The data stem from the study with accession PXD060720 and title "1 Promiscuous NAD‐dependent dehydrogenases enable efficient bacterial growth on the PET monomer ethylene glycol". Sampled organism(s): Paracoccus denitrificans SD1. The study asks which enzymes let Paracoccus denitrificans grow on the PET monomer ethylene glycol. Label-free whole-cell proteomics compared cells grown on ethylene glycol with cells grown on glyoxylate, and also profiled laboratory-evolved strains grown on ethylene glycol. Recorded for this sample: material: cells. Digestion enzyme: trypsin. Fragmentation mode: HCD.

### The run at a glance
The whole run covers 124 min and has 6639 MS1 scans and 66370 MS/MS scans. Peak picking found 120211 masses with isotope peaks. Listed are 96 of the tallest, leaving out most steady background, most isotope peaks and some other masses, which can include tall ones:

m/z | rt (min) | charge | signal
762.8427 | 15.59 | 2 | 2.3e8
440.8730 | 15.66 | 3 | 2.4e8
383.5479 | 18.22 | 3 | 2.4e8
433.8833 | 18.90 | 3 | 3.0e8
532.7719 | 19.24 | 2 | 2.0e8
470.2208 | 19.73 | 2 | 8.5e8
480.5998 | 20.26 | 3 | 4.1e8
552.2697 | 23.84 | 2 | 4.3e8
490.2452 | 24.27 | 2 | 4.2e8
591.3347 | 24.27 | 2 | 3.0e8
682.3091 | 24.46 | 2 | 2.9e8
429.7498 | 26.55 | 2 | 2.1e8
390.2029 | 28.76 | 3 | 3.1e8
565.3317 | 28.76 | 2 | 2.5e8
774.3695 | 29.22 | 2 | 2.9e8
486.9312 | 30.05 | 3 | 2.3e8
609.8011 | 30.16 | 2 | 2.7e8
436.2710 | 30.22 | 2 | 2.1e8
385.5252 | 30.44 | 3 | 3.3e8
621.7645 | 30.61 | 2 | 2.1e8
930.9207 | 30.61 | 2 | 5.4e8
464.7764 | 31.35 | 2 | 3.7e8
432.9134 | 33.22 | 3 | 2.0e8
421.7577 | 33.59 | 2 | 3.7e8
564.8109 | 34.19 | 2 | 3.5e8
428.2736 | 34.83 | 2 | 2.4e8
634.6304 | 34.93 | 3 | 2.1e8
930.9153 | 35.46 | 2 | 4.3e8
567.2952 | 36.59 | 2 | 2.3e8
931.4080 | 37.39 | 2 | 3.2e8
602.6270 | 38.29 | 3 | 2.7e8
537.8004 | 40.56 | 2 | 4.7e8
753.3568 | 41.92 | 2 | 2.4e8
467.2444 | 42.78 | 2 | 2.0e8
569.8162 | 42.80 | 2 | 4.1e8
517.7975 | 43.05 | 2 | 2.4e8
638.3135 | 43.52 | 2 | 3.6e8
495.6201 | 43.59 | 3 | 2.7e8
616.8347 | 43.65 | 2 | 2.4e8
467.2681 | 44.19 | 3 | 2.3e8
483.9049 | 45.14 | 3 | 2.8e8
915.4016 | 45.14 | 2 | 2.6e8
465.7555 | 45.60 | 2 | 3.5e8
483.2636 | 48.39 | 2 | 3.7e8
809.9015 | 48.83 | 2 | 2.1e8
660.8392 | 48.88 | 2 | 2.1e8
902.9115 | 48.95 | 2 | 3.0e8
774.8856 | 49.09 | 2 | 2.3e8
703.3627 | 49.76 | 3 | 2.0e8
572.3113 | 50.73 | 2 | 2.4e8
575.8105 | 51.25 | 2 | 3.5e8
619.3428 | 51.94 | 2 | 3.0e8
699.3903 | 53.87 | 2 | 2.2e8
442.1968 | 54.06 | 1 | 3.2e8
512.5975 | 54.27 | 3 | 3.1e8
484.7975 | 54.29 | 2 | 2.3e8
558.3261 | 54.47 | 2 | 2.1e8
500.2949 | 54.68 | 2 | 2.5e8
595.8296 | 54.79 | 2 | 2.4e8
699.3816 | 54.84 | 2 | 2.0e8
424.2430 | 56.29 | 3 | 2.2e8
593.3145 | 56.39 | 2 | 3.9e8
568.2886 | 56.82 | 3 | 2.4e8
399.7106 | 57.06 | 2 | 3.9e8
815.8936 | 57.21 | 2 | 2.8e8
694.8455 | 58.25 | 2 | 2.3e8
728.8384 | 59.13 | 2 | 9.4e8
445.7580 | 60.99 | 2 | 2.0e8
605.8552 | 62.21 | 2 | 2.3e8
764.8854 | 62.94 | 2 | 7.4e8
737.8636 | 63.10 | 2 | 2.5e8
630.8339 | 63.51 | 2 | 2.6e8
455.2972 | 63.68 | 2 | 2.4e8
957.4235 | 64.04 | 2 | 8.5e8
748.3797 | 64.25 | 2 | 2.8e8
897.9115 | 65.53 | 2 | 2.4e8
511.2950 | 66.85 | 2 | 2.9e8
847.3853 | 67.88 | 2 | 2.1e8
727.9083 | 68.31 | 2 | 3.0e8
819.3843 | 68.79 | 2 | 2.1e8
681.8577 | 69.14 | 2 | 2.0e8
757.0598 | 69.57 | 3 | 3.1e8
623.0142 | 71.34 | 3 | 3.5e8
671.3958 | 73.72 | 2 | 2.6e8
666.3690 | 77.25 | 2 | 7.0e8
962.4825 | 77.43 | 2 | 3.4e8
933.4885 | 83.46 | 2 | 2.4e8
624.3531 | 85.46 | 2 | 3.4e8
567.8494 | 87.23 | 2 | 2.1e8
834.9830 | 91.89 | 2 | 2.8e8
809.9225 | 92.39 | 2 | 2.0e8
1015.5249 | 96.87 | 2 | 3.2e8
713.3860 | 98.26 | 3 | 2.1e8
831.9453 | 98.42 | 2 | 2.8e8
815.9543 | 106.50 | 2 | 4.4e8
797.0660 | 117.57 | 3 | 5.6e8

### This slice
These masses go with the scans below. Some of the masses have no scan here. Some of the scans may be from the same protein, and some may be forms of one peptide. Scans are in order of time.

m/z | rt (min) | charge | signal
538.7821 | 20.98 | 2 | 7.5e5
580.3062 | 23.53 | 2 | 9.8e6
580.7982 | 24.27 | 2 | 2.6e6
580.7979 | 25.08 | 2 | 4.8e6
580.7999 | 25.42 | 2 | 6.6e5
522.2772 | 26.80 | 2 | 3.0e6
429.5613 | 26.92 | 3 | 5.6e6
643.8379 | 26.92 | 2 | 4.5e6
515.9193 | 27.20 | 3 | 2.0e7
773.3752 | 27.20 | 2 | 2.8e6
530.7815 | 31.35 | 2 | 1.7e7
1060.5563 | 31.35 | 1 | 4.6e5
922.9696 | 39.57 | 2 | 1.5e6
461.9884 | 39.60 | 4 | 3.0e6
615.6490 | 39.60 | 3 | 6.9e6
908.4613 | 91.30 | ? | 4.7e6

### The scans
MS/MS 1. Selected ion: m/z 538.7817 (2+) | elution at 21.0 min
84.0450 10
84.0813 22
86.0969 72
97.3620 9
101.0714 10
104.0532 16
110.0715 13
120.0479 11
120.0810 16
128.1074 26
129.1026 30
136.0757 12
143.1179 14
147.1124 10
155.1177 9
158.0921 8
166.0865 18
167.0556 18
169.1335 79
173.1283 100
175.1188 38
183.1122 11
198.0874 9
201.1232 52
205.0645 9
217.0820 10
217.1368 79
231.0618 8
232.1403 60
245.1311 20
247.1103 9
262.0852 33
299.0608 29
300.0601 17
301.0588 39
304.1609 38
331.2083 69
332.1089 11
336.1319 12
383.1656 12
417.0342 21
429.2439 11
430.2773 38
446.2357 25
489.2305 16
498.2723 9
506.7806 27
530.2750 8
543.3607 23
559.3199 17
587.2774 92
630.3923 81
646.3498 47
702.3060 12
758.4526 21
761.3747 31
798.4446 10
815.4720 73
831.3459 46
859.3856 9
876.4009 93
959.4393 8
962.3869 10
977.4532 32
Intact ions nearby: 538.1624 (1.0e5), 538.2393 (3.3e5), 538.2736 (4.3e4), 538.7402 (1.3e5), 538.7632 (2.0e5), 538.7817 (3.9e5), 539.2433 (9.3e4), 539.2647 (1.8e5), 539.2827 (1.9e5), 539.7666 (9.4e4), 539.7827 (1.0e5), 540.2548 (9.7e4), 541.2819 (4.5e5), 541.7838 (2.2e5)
Assigned peaks:
630.3923,y6
815.4720,y8
86.0969,L/I immonium
331.2083,y3
232.1403,y2
430.2773,y4
175.1188,y1
262.0852,b3
506.7806,parent-CH4SO(2+)
543.3607,y5
758.4526,y7
104.0532,M immonium
383.1656,b5-CH4SO
84.0450,Q-NH3 immonium
798.4446,y8-NH3
101.0714,Q immonium
198.0874,b3-CH4SO
158.0921,y1-NH3
Ranked matches:
#1 GGM[+15.9949]GQSIVVGR (confidence 99%)
Further peaks fit a co-eluting peptide: VTDDSIDVGR (2+), giving b2 201.1232, y4 446.2357, y5 559.3199, y6 646.3498, y7 761.3747, y8 876.4009, y9 977.4532

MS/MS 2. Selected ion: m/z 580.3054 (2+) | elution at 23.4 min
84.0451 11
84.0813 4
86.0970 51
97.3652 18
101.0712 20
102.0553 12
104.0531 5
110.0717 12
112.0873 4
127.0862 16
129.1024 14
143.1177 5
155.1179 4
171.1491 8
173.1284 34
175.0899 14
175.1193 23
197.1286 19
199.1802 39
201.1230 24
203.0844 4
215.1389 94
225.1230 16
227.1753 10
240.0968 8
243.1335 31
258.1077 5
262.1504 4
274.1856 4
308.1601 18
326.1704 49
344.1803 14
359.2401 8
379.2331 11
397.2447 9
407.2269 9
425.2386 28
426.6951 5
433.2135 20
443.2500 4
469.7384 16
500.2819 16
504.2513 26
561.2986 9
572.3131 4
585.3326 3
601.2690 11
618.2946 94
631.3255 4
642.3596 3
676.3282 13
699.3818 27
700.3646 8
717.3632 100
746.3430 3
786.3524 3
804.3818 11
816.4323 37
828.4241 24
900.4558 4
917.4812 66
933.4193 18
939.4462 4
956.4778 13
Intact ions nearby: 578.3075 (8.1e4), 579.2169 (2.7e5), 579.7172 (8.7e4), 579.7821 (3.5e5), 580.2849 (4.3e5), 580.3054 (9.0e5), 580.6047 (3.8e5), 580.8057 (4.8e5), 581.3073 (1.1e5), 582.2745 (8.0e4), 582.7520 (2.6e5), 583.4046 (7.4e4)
Assigned peaks:
717.3632,y7
215.1389,a2
618.2946,y6
917.4812,y9
86.0970,L/I immonium
326.1704,b3-H2O
816.4323,y8
173.1284,internal TV-CO
243.1335,b2
425.2386,b4-H2O
504.2513,y5
201.1230,internal TV
175.1193,y1
433.2135,y4
225.1230,b2-H2O
344.1803,b3
102.0553,a1
601.2690,y6-NH3
84.0451,E-H2O immonium
112.0873,R-NH3 immonium
262.1504,y2
443.2500,b4
900.4558,y9-NH3
Ranked matches:
#1 EITVVNAGNSR (confidence 99%)

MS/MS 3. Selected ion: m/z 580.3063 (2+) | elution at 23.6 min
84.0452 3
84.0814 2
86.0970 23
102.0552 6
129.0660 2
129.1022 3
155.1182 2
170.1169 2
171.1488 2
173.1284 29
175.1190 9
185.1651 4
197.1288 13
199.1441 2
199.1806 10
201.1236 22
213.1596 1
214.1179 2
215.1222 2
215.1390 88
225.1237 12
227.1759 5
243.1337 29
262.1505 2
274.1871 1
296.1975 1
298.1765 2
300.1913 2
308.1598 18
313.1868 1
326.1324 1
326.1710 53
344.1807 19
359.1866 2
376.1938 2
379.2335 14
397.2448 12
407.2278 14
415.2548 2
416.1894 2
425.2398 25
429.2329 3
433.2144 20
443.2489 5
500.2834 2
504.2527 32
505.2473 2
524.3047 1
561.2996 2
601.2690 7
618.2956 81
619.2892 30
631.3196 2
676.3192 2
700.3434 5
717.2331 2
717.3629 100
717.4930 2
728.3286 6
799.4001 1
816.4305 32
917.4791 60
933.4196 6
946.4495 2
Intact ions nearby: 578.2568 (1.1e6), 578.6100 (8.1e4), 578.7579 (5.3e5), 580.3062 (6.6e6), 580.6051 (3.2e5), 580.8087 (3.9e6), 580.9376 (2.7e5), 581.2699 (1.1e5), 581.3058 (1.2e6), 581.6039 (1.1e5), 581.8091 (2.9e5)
Same precursor as scan 2 and at about the same time. The peaks in common include scan 2's y1, y2, y4, y5, y6, y7, y8 and y9.
Assigned peaks:
717.3629,y7
215.1390,a2
618.2956,y6
917.4791,y9
326.1710,b3-H2O
816.4305,y8
504.2527,y5
173.1284,internal TV-CO
243.1337,b2
425.2398,b4-H2O
86.0970,L/I immonium
201.1236,internal TV
433.2144,y4
344.1807,b3
225.1237,b2-H2O
175.1190,y1
601.2690,y6-NH3
102.0552,a1
700.3434,y7-NH3
443.2489,b4
84.0452,E-H2O immonium
300.1913,internal TVV
359.1866,y7(2+)
262.1505,y2
129.0660,internal AG
415.2548,a4
416.1894,y4-NH3
171.1488,internal VV-CO
376.1938,y3
199.1441,internal VV
214.1179,internal VN
799.4001,y8-NH3
313.1868,internal VVN
524.3047,b5-H2O
Ranked matches:
#1 EITVVNAGNSR (confidence 99%)

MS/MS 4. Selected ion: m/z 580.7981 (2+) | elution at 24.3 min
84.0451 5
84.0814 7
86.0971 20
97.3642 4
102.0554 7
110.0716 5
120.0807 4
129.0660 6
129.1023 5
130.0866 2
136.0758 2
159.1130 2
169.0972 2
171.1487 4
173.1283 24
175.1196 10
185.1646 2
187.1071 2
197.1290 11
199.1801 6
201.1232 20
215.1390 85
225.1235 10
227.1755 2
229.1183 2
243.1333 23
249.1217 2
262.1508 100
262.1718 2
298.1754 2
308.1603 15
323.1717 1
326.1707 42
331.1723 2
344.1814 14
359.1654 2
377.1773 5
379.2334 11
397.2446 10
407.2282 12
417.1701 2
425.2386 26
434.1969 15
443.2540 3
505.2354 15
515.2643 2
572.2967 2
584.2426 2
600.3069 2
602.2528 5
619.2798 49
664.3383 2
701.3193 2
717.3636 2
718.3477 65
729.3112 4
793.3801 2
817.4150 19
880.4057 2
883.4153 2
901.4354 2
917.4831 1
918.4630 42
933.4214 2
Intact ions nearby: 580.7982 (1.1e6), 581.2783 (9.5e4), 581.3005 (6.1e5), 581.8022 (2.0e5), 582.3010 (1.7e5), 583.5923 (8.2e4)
Compared with scan 3, the neutral mass is about 0.98 Da heavier. Shared peaks include scan 3's b2, b3, b4, y1 and y2. Moved by the same mass: that scan's y3 to 377.1773, y4 to 434.1969, y5 to 505.2354, y6 to 619.2798, y7 to 718.3477.
Assigned peaks:
262.1508,y2
215.1390,a2
718.3477,y7
619.2798,y6
918.4630,y9
326.1707,b3-H2O
425.2386,b4-H2O
173.1283,internal TV-CO
243.1333,b2
201.1232,internal TV
86.0971,L/I immonium
817.4150,y8
505.2354,y5
434.1969,y4
344.1814,b3
175.1196,y1
225.1235,b2-H2O
102.0554,a1
129.0660,internal AG
84.0451,E-H2O immonium
602.2528,y6-NH3
377.1773,y3
443.2540,b4
701.3193,y7-NH3
359.1654,y3-H2O
417.1701,y4-NH3
901.4354,y9-NH3
Ranked matches:
#1 EITVVNAGN[+0.9840]SR (confidence 99%)

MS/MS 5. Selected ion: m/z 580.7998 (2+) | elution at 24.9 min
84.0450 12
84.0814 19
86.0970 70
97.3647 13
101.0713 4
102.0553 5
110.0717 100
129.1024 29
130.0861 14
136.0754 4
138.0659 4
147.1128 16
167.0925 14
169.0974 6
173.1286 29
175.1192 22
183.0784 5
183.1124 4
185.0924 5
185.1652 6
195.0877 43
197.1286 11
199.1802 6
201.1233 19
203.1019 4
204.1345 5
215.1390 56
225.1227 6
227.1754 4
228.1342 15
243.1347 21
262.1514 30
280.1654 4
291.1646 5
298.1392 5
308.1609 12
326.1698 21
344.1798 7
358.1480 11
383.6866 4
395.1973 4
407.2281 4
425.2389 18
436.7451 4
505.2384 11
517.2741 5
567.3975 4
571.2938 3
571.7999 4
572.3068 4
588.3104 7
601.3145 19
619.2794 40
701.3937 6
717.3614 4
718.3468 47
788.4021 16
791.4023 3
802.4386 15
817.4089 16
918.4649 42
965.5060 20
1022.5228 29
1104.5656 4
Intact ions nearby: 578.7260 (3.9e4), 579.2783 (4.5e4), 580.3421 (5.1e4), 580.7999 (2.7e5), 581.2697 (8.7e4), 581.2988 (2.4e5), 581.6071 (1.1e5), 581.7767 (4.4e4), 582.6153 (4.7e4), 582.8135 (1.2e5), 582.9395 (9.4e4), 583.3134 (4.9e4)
The same precursor as scan 4. Shared peaks include scan 4's b3, y1, y2, y5, y6, y7, y8 and y9.
Assigned peaks:
86.0970,L/I immonium
215.1390,a2
718.3468,y7
918.4649,y9
619.2794,y6
262.1514,y2
173.1286,internal TV-CO
175.1192,y1
243.1347,b2
326.1698,b3-H2O
201.1233,internal TV
425.2389,b4-H2O
817.4089,y8
84.0450,E-H2O immonium
505.2384,y5
344.1798,b3
225.1227,b2-H2O
102.0553,a1
183.1124,internal TV-H2O
572.3068,parent-H2O(2+) M+1
571.7999,parent-H2O(2+)
Ranked matches:
#1 EITVVNAGN[+0.9840]SR (confidence 95%)

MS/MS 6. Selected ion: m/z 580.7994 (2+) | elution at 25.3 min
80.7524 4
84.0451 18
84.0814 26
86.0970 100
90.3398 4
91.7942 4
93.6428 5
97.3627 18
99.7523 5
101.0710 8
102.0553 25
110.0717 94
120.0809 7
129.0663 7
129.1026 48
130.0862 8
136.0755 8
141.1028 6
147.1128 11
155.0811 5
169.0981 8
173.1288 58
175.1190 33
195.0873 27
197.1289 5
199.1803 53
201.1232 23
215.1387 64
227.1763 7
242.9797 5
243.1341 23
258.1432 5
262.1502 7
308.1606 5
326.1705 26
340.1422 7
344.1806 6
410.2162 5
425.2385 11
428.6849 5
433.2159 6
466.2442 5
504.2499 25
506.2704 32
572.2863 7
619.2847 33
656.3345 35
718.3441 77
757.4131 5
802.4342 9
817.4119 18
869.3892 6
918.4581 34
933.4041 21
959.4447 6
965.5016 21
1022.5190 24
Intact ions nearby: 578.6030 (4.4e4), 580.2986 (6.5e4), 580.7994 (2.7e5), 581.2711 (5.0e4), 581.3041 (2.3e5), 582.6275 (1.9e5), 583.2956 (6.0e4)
The same precursor as scan 5 and at about the same time. A modification may sit on another residue here, which would move the fragments between the two sites. The peaks in common include that scan's b2, b3, y1, y2, y6, y7, y8 and y9.
Assigned peaks:
86.0970,L/I immonium
718.3441,y7
215.1387,a2
173.1288,internal TV-CO
918.4581,y9
175.1190,y1
619.2847,y6
326.1705,b3-H2O
504.2499,y5
102.0553,a1
243.1341,b2
201.1232,internal TV
84.0451,E-H2O immonium
817.4119,y8
425.2385,b4-H2O
101.0710,internal AG-CO
262.1502,y2
129.0663,internal AG
572.2863,parent-NH3(2+)
344.1806,b3
433.2159,y4
Ranked matches:
#1 EITVVN[+0.9840]AGNSR (confidence 99%)

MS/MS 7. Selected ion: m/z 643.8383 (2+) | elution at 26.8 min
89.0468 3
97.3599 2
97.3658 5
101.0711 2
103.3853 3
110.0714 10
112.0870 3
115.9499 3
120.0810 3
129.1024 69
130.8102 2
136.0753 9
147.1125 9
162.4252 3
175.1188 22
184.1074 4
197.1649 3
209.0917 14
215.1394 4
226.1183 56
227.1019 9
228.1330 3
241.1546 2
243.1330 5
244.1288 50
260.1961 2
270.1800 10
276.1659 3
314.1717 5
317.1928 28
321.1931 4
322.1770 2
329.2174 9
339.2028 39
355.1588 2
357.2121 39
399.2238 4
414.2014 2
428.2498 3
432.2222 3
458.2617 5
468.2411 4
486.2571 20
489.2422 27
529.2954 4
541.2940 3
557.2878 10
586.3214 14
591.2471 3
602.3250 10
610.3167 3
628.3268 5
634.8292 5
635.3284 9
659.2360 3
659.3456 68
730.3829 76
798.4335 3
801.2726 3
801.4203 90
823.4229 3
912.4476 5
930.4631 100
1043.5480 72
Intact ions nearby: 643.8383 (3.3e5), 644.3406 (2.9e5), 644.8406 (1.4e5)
Assigned peaks:
930.4631,y10
801.4203,y9
730.3829,y8
1043.5480,y11
659.3456,y7
226.1183,b2-H2O
244.1288,b2
339.2028,b3-H2O
357.2121,b3
317.1928,y3
489.2422,y5
175.1188,y1
486.2571,b4
586.3214,y12(2+)
602.3250,y6
557.2878,b5
329.2174,a3
635.3284,parent-NH3(2+)
227.1019,b2-NH3
243.1330,internal LE
628.3268,b6
458.2617,a4
912.4476,y10-H2O
314.1717,internal LEA
634.8292,parent-H2O(2+)
215.1394,internal LE-CO
529.2954,a5
468.2411,b4-H2O
112.0870,R-NH3 immonium
798.4335,b8
432.2222,y4
228.1330,internal GLG
610.3167,b6-H2O
Ranked matches:
#1 DKLEAAGLGDAAR (confidence 99%)

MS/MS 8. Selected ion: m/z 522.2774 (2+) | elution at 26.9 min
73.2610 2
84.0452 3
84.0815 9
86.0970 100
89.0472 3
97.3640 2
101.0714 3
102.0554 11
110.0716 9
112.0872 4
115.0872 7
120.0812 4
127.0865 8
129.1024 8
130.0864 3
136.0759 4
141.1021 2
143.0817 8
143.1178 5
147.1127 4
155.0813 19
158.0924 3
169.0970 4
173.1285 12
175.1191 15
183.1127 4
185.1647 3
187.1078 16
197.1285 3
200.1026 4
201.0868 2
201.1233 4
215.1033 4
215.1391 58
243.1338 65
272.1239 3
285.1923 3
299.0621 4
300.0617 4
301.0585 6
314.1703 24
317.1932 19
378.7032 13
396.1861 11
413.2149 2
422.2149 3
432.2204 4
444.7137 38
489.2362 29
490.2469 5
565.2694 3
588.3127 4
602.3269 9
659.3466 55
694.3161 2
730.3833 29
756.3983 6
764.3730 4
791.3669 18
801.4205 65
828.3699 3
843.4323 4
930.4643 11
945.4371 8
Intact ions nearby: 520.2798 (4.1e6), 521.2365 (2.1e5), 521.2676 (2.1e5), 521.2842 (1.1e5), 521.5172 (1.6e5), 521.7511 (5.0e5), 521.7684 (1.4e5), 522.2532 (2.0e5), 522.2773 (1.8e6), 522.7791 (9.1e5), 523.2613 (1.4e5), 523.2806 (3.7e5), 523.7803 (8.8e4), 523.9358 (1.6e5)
Against scan 7, this peptide measures about 243.12 Da lighter. The peaks in common include that scan's y3, y4, y5, y6, y7, y8, y9 and y10. Shifted by that mass: that scan's b4 to 243.1338 (b2 here), b5 to 314.1703 (b3 here).
Assigned peaks:
86.0970,L/I immonium
243.1338,b2
801.4205,y9
215.1391,a2
659.3466,y7
730.3833,y8
489.2362,y5
314.1703,b3
317.1932,y3
175.1191,y1
102.0554,E immonium
930.4643,y10
602.3269,y6
143.0817,internal AA
115.0872,internal AA-CO
200.1026,internal AAG
432.2204,y4
112.0872,R-NH3 immonium
84.0452,E-H2O immonium
158.0924,y1-NH3
272.1239,internal EAA
201.0868,internal EA
Ranked matches:
#1 LEAAGLGDAAR (confidence 99%)

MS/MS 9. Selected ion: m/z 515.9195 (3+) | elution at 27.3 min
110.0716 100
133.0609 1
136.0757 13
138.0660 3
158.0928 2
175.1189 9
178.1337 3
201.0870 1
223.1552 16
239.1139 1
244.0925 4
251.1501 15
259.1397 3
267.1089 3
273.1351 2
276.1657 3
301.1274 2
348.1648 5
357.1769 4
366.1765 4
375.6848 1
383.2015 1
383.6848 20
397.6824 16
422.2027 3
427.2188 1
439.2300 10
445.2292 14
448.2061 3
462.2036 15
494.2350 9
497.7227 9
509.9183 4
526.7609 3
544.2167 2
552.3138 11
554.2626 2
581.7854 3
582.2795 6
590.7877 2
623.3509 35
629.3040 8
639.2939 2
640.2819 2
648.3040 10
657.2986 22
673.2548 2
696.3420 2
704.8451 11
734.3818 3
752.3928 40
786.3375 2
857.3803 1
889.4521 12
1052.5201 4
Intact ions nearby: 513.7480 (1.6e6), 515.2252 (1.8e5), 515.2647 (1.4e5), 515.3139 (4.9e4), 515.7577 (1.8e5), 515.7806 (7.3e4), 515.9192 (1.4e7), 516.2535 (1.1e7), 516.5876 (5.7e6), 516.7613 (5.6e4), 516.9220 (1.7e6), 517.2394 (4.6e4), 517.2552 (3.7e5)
Assigned peaks:
110.0716,H immonium
752.3928,y6
623.3509,y5
657.2986,b5
223.1552,a2
397.6824,b6(2+)
251.1501,b2
462.2036,b7(2+)
445.2292,y7(2+)
136.0757,Y immonium
889.4521,y7
552.3138,y4
704.8451,y11(2+)
648.3040,y10(2+)
439.2300,y3
494.2350,b4
497.7227,b8(2+)
175.1189,y1
629.3040,a5
582.2795,y9-NH3(2+)
348.1648,b3-H2O
366.1765,b3
244.0925,internal DQ
357.1769,internal LDQ
509.9183,parent-H2O(3+)
1052.5201,y8
581.7854,y9-H2O(2+)
276.1657,y2
422.2027,y3-NH3
267.1089,internal HE
259.1397,y2-NH3
734.3818,y6-H2O
526.7609,y8(2+)
639.2939,b5-H2O
544.2167,internal DQYH
301.1274,internal YH
554.2626,b9(2+)
158.0928,y1-NH3
590.7877,y9(2+)
273.1351,internal YH-CO
239.1139,internal HE-CO
201.0870,internal EA
Ranked matches:
#1 HLDQYHEALYTR (confidence 99%)

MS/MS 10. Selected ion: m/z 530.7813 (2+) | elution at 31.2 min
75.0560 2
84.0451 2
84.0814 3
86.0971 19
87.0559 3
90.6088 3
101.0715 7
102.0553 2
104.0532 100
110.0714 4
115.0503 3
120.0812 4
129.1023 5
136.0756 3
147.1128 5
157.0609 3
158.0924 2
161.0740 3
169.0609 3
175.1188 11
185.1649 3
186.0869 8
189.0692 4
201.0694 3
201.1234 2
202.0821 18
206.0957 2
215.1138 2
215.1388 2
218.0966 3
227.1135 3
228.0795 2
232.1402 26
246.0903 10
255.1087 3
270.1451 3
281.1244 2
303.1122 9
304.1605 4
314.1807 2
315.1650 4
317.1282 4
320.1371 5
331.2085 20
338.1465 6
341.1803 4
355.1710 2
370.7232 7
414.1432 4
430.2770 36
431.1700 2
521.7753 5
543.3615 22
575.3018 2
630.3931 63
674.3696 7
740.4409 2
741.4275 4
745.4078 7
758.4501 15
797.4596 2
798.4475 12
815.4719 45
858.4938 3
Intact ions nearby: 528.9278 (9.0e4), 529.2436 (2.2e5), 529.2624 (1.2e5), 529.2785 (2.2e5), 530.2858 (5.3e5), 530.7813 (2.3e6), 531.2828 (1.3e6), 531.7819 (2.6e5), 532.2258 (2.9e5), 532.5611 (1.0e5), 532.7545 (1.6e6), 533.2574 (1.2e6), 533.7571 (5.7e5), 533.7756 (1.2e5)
Relative to scan 1, the neutral mass is about 16.00 Da lighter. The peaks in common include that scan's y1, y2, y3, y4, y5, y6, y7 and y8. Shifted by that mass: scan 1's b3 to 246.0903.
Assigned peaks:
104.0532,M immonium
630.3931,y6
815.4719,y8
430.2770,y4
232.1402,y2
543.3615,y5
331.2085,y3
86.0971,L/I immonium
758.4501,y7
798.4475,y8-NH3
175.1188,y1
246.0903,b3
303.1122,b4
186.0869,internal GQ
101.0715,Q immonium
370.7232,y7-H2O(2+)
521.7753,parent-H2O(2+)
317.1282,internal MGQ
189.0692,internal GM
414.1432,b5-NH3
741.4275,y7-NH3
218.0966,a3
161.0740,internal GM-CO
115.0503,b2
87.0559,a2
84.0451,Q-NH3 immonium
201.1234,internal SI
797.4596,y8-H2O
215.1138,y2-NH3
431.1700,b5
314.1807,y3-NH3
740.4409,y7-H2O
158.0924,y1-NH3
228.0795,b3-H2O
Ranked matches:
#1 GGMGQSIVVGR (confidence 99%)
Further peaks fit a co-eluting peptide: SNLAVEEAVK (2+), giving y1 147.1128, b2 202.0821, b3 315.1650, y5 575.3018, y6 674.3696, y7 745.4078, y8 858.4938

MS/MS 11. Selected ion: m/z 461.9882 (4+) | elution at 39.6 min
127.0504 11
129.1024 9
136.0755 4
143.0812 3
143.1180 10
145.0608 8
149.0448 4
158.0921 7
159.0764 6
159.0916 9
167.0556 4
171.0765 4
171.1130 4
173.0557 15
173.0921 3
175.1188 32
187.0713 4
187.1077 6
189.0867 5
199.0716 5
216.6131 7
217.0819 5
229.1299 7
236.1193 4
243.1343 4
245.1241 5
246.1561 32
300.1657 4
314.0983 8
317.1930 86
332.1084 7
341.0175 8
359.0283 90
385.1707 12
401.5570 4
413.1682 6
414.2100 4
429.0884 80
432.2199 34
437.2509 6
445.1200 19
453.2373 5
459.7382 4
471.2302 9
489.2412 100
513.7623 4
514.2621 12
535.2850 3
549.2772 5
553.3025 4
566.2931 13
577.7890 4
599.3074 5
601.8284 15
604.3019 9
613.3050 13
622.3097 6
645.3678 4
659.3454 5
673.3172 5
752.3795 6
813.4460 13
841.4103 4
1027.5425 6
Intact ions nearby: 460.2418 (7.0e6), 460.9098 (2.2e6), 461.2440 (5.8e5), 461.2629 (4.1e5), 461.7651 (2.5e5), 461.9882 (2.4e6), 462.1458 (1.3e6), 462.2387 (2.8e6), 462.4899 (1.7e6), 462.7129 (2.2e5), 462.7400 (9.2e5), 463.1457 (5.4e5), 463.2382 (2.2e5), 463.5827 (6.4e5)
Compared with scan 7, the neutral mass is about 558.26 Da heavier. Shared peaks include scan 7's y1, y3, y4, y5 and y7.
Assigned peaks:
489.2412,y5
317.1930,y3
432.2199,y4
246.1561,y2
175.1188,y1
173.0557,internal GD
613.3050,b12-H2O(2+)
143.1180,internal GL-CO
471.2302,y5-H2O
314.0983,b3-H2O
145.0608,internal GD-CO
216.6131,y4(2+)
332.1084,b3
158.0921,y1-NH3
229.1299,y2-NH3
622.3097,b12(2+)
159.0764,internal DA-CO
413.1682,b4-H2O
549.2772,b10-H2O(2+)
189.0867,a2
199.0716,b2-H2O
245.1241,y5(2+)
659.3454,y7
217.0819,b2
187.0713,internal DA
414.2100,y4-H2O
300.1657,y3-NH3
513.7623,b9-H2O(2+)
243.1343,internal LE
236.1193,y5-H2O(2+)
171.1130,internal GL
143.0812,internal AA
Ranked matches:
#1 ESDVKDKLEAAGLGDAAR (confidence 99%)

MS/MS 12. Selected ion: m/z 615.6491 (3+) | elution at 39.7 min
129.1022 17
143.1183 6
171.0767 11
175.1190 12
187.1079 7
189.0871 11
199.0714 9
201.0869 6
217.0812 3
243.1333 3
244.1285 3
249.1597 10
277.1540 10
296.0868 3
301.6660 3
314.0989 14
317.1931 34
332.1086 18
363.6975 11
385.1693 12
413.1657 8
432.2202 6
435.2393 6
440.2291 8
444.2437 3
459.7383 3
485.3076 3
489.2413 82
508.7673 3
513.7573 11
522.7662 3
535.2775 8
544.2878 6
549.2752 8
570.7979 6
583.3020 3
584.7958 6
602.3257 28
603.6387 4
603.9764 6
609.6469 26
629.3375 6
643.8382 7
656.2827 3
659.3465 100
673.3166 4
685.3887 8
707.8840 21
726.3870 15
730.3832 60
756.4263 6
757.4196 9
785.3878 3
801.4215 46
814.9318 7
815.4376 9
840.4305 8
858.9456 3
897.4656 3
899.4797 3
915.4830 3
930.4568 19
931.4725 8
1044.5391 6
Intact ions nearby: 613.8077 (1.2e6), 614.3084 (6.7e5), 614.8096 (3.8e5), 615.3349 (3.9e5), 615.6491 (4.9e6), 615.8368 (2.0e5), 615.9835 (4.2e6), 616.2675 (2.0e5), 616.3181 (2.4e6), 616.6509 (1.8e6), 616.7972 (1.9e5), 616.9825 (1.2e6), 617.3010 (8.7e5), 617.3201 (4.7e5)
The same neutral mass as scan 11, at another charge and at about the same time. Recurring here: that scan's b2, b3, y1, y3, y4, y5 and y7.
Assigned peaks:
659.3465,y7
489.2413,y5
730.3832,y8
801.4215,y9
317.1931,y3
602.3257,y6
609.6469,parent-H2O(3+)
707.8840,y14(2+)
930.4568,y10
332.1086,b3
314.0989,b3-H2O
175.1190,y1
189.0871,a2
513.7573,b9-H2O(2+)
757.4196,y15(2+)
815.4376,y16(2+) M+1
199.0714,b2-H2O
413.1657,b4-H2O
549.2752,b10-H2O(2+)
643.8382,y13(2+)
814.9318,y16(2+)
432.2202,y4
584.7958,b11-H2O(2+)
201.0869,internal EA
217.0812,b2
243.1333,internal LE
656.2827,b6-H2O
522.7662,b9(2+)
915.4830,b8
897.4656,b8-H2O
244.1285,internal KD
485.3076,internal KDKL
301.6660,y6(2+)
Ranked matches:
#1 ESDVKDKLEAAGLGDAAR (confidence 99%)

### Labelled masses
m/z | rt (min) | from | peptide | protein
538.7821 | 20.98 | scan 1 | GGM[+15.9949]GQSIVVGR | Malate dehydrogenase (Oxaloacetate-decarboxylating) (NADP(+)), Phosphate acetyltransferase (A1B0B6)
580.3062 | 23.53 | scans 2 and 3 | EITVVNAGNSR | Malate dehydrogenase (Oxaloacetate-decarboxylating) (NADP(+)), Phosphate acetyltransferase (A1B0B6)
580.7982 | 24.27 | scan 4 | EITVVNAGN[+0.9840]SR | Malate dehydrogenase (Oxaloacetate-decarboxylating) (NADP(+)), Phosphate acetyltransferase (A1B0B6)
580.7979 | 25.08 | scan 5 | EITVVNAGN[+0.9840]SR | Malate dehydrogenase (Oxaloacetate-decarboxylating) (NADP(+)), Phosphate acetyltransferase (A1B0B6)
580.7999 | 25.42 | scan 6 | EITVVN[+0.9840]AGNSR | Malate dehydrogenase (Oxaloacetate-decarboxylating) (NADP(+)), Phosphate acetyltransferase (A1B0B6)
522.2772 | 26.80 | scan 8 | LEAAGLGDAAR | Malate dehydrogenase (Oxaloacetate-decarboxylating) (NADP(+)), Phosphate acetyltransferase (A1B0B6)
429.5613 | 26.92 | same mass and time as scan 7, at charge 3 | DKLEAAGLGDAAR | Malate dehydrogenase (Oxaloacetate-decarboxylating) (NADP(+)), Phosphate acetyltransferase (A1B0B6)
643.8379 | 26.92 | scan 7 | DKLEAAGLGDAAR | Malate dehydrogenase (Oxaloacetate-decarboxylating) (NADP(+)), Phosphate acetyltransferase (A1B0B6)
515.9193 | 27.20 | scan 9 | HLDQYHEALYTR | Malate dehydrogenase (Oxaloacetate-decarboxylating) (NADP(+)), Phosphate acetyltransferase (A1B0B6)
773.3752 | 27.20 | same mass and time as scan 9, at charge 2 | HLDQYHEALYTR | Malate dehydrogenase (Oxaloacetate-decarboxylating) (NADP(+)), Phosphate acetyltransferase (A1B0B6)
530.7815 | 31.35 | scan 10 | GGMGQSIVVGR | Malate dehydrogenase (Oxaloacetate-decarboxylating) (NADP(+)), Phosphate acetyltransferase (A1B0B6)
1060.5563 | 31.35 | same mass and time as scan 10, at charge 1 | GGMGQSIVVGR | Malate dehydrogenase (Oxaloacetate-decarboxylating) (NADP(+)), Phosphate acetyltransferase (A1B0B6)
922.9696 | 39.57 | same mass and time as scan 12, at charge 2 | ESDVKDKLEAAGLGDAAR | Malate dehydrogenase (Oxaloacetate-decarboxylating) (NADP(+)), Phosphate acetyltransferase (A1B0B6)
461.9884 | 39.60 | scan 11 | ESDVKDKLEAAGLGDAAR | Malate dehydrogenase (Oxaloacetate-decarboxylating) (NADP(+)), Phosphate acetyltransferase (A1B0B6)
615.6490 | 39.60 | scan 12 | ESDVKDKLEAAGLGDAAR | Malate dehydrogenase (Oxaloacetate-decarboxylating) (NADP(+)), Phosphate acetyltransferase (A1B0B6)
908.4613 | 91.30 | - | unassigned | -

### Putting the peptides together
- Scans 1, 2, 3, 4, 5, 6, 7, 8, 9, 10, 11 and 12: 6 peptides of Malate dehydrogenase (Oxaloacetate-decarboxylating) (NADP(+)), Phosphate acetyltransferase (Pden_0848, A1B0B6). These scans cover residues 471-522 of its 760 residues.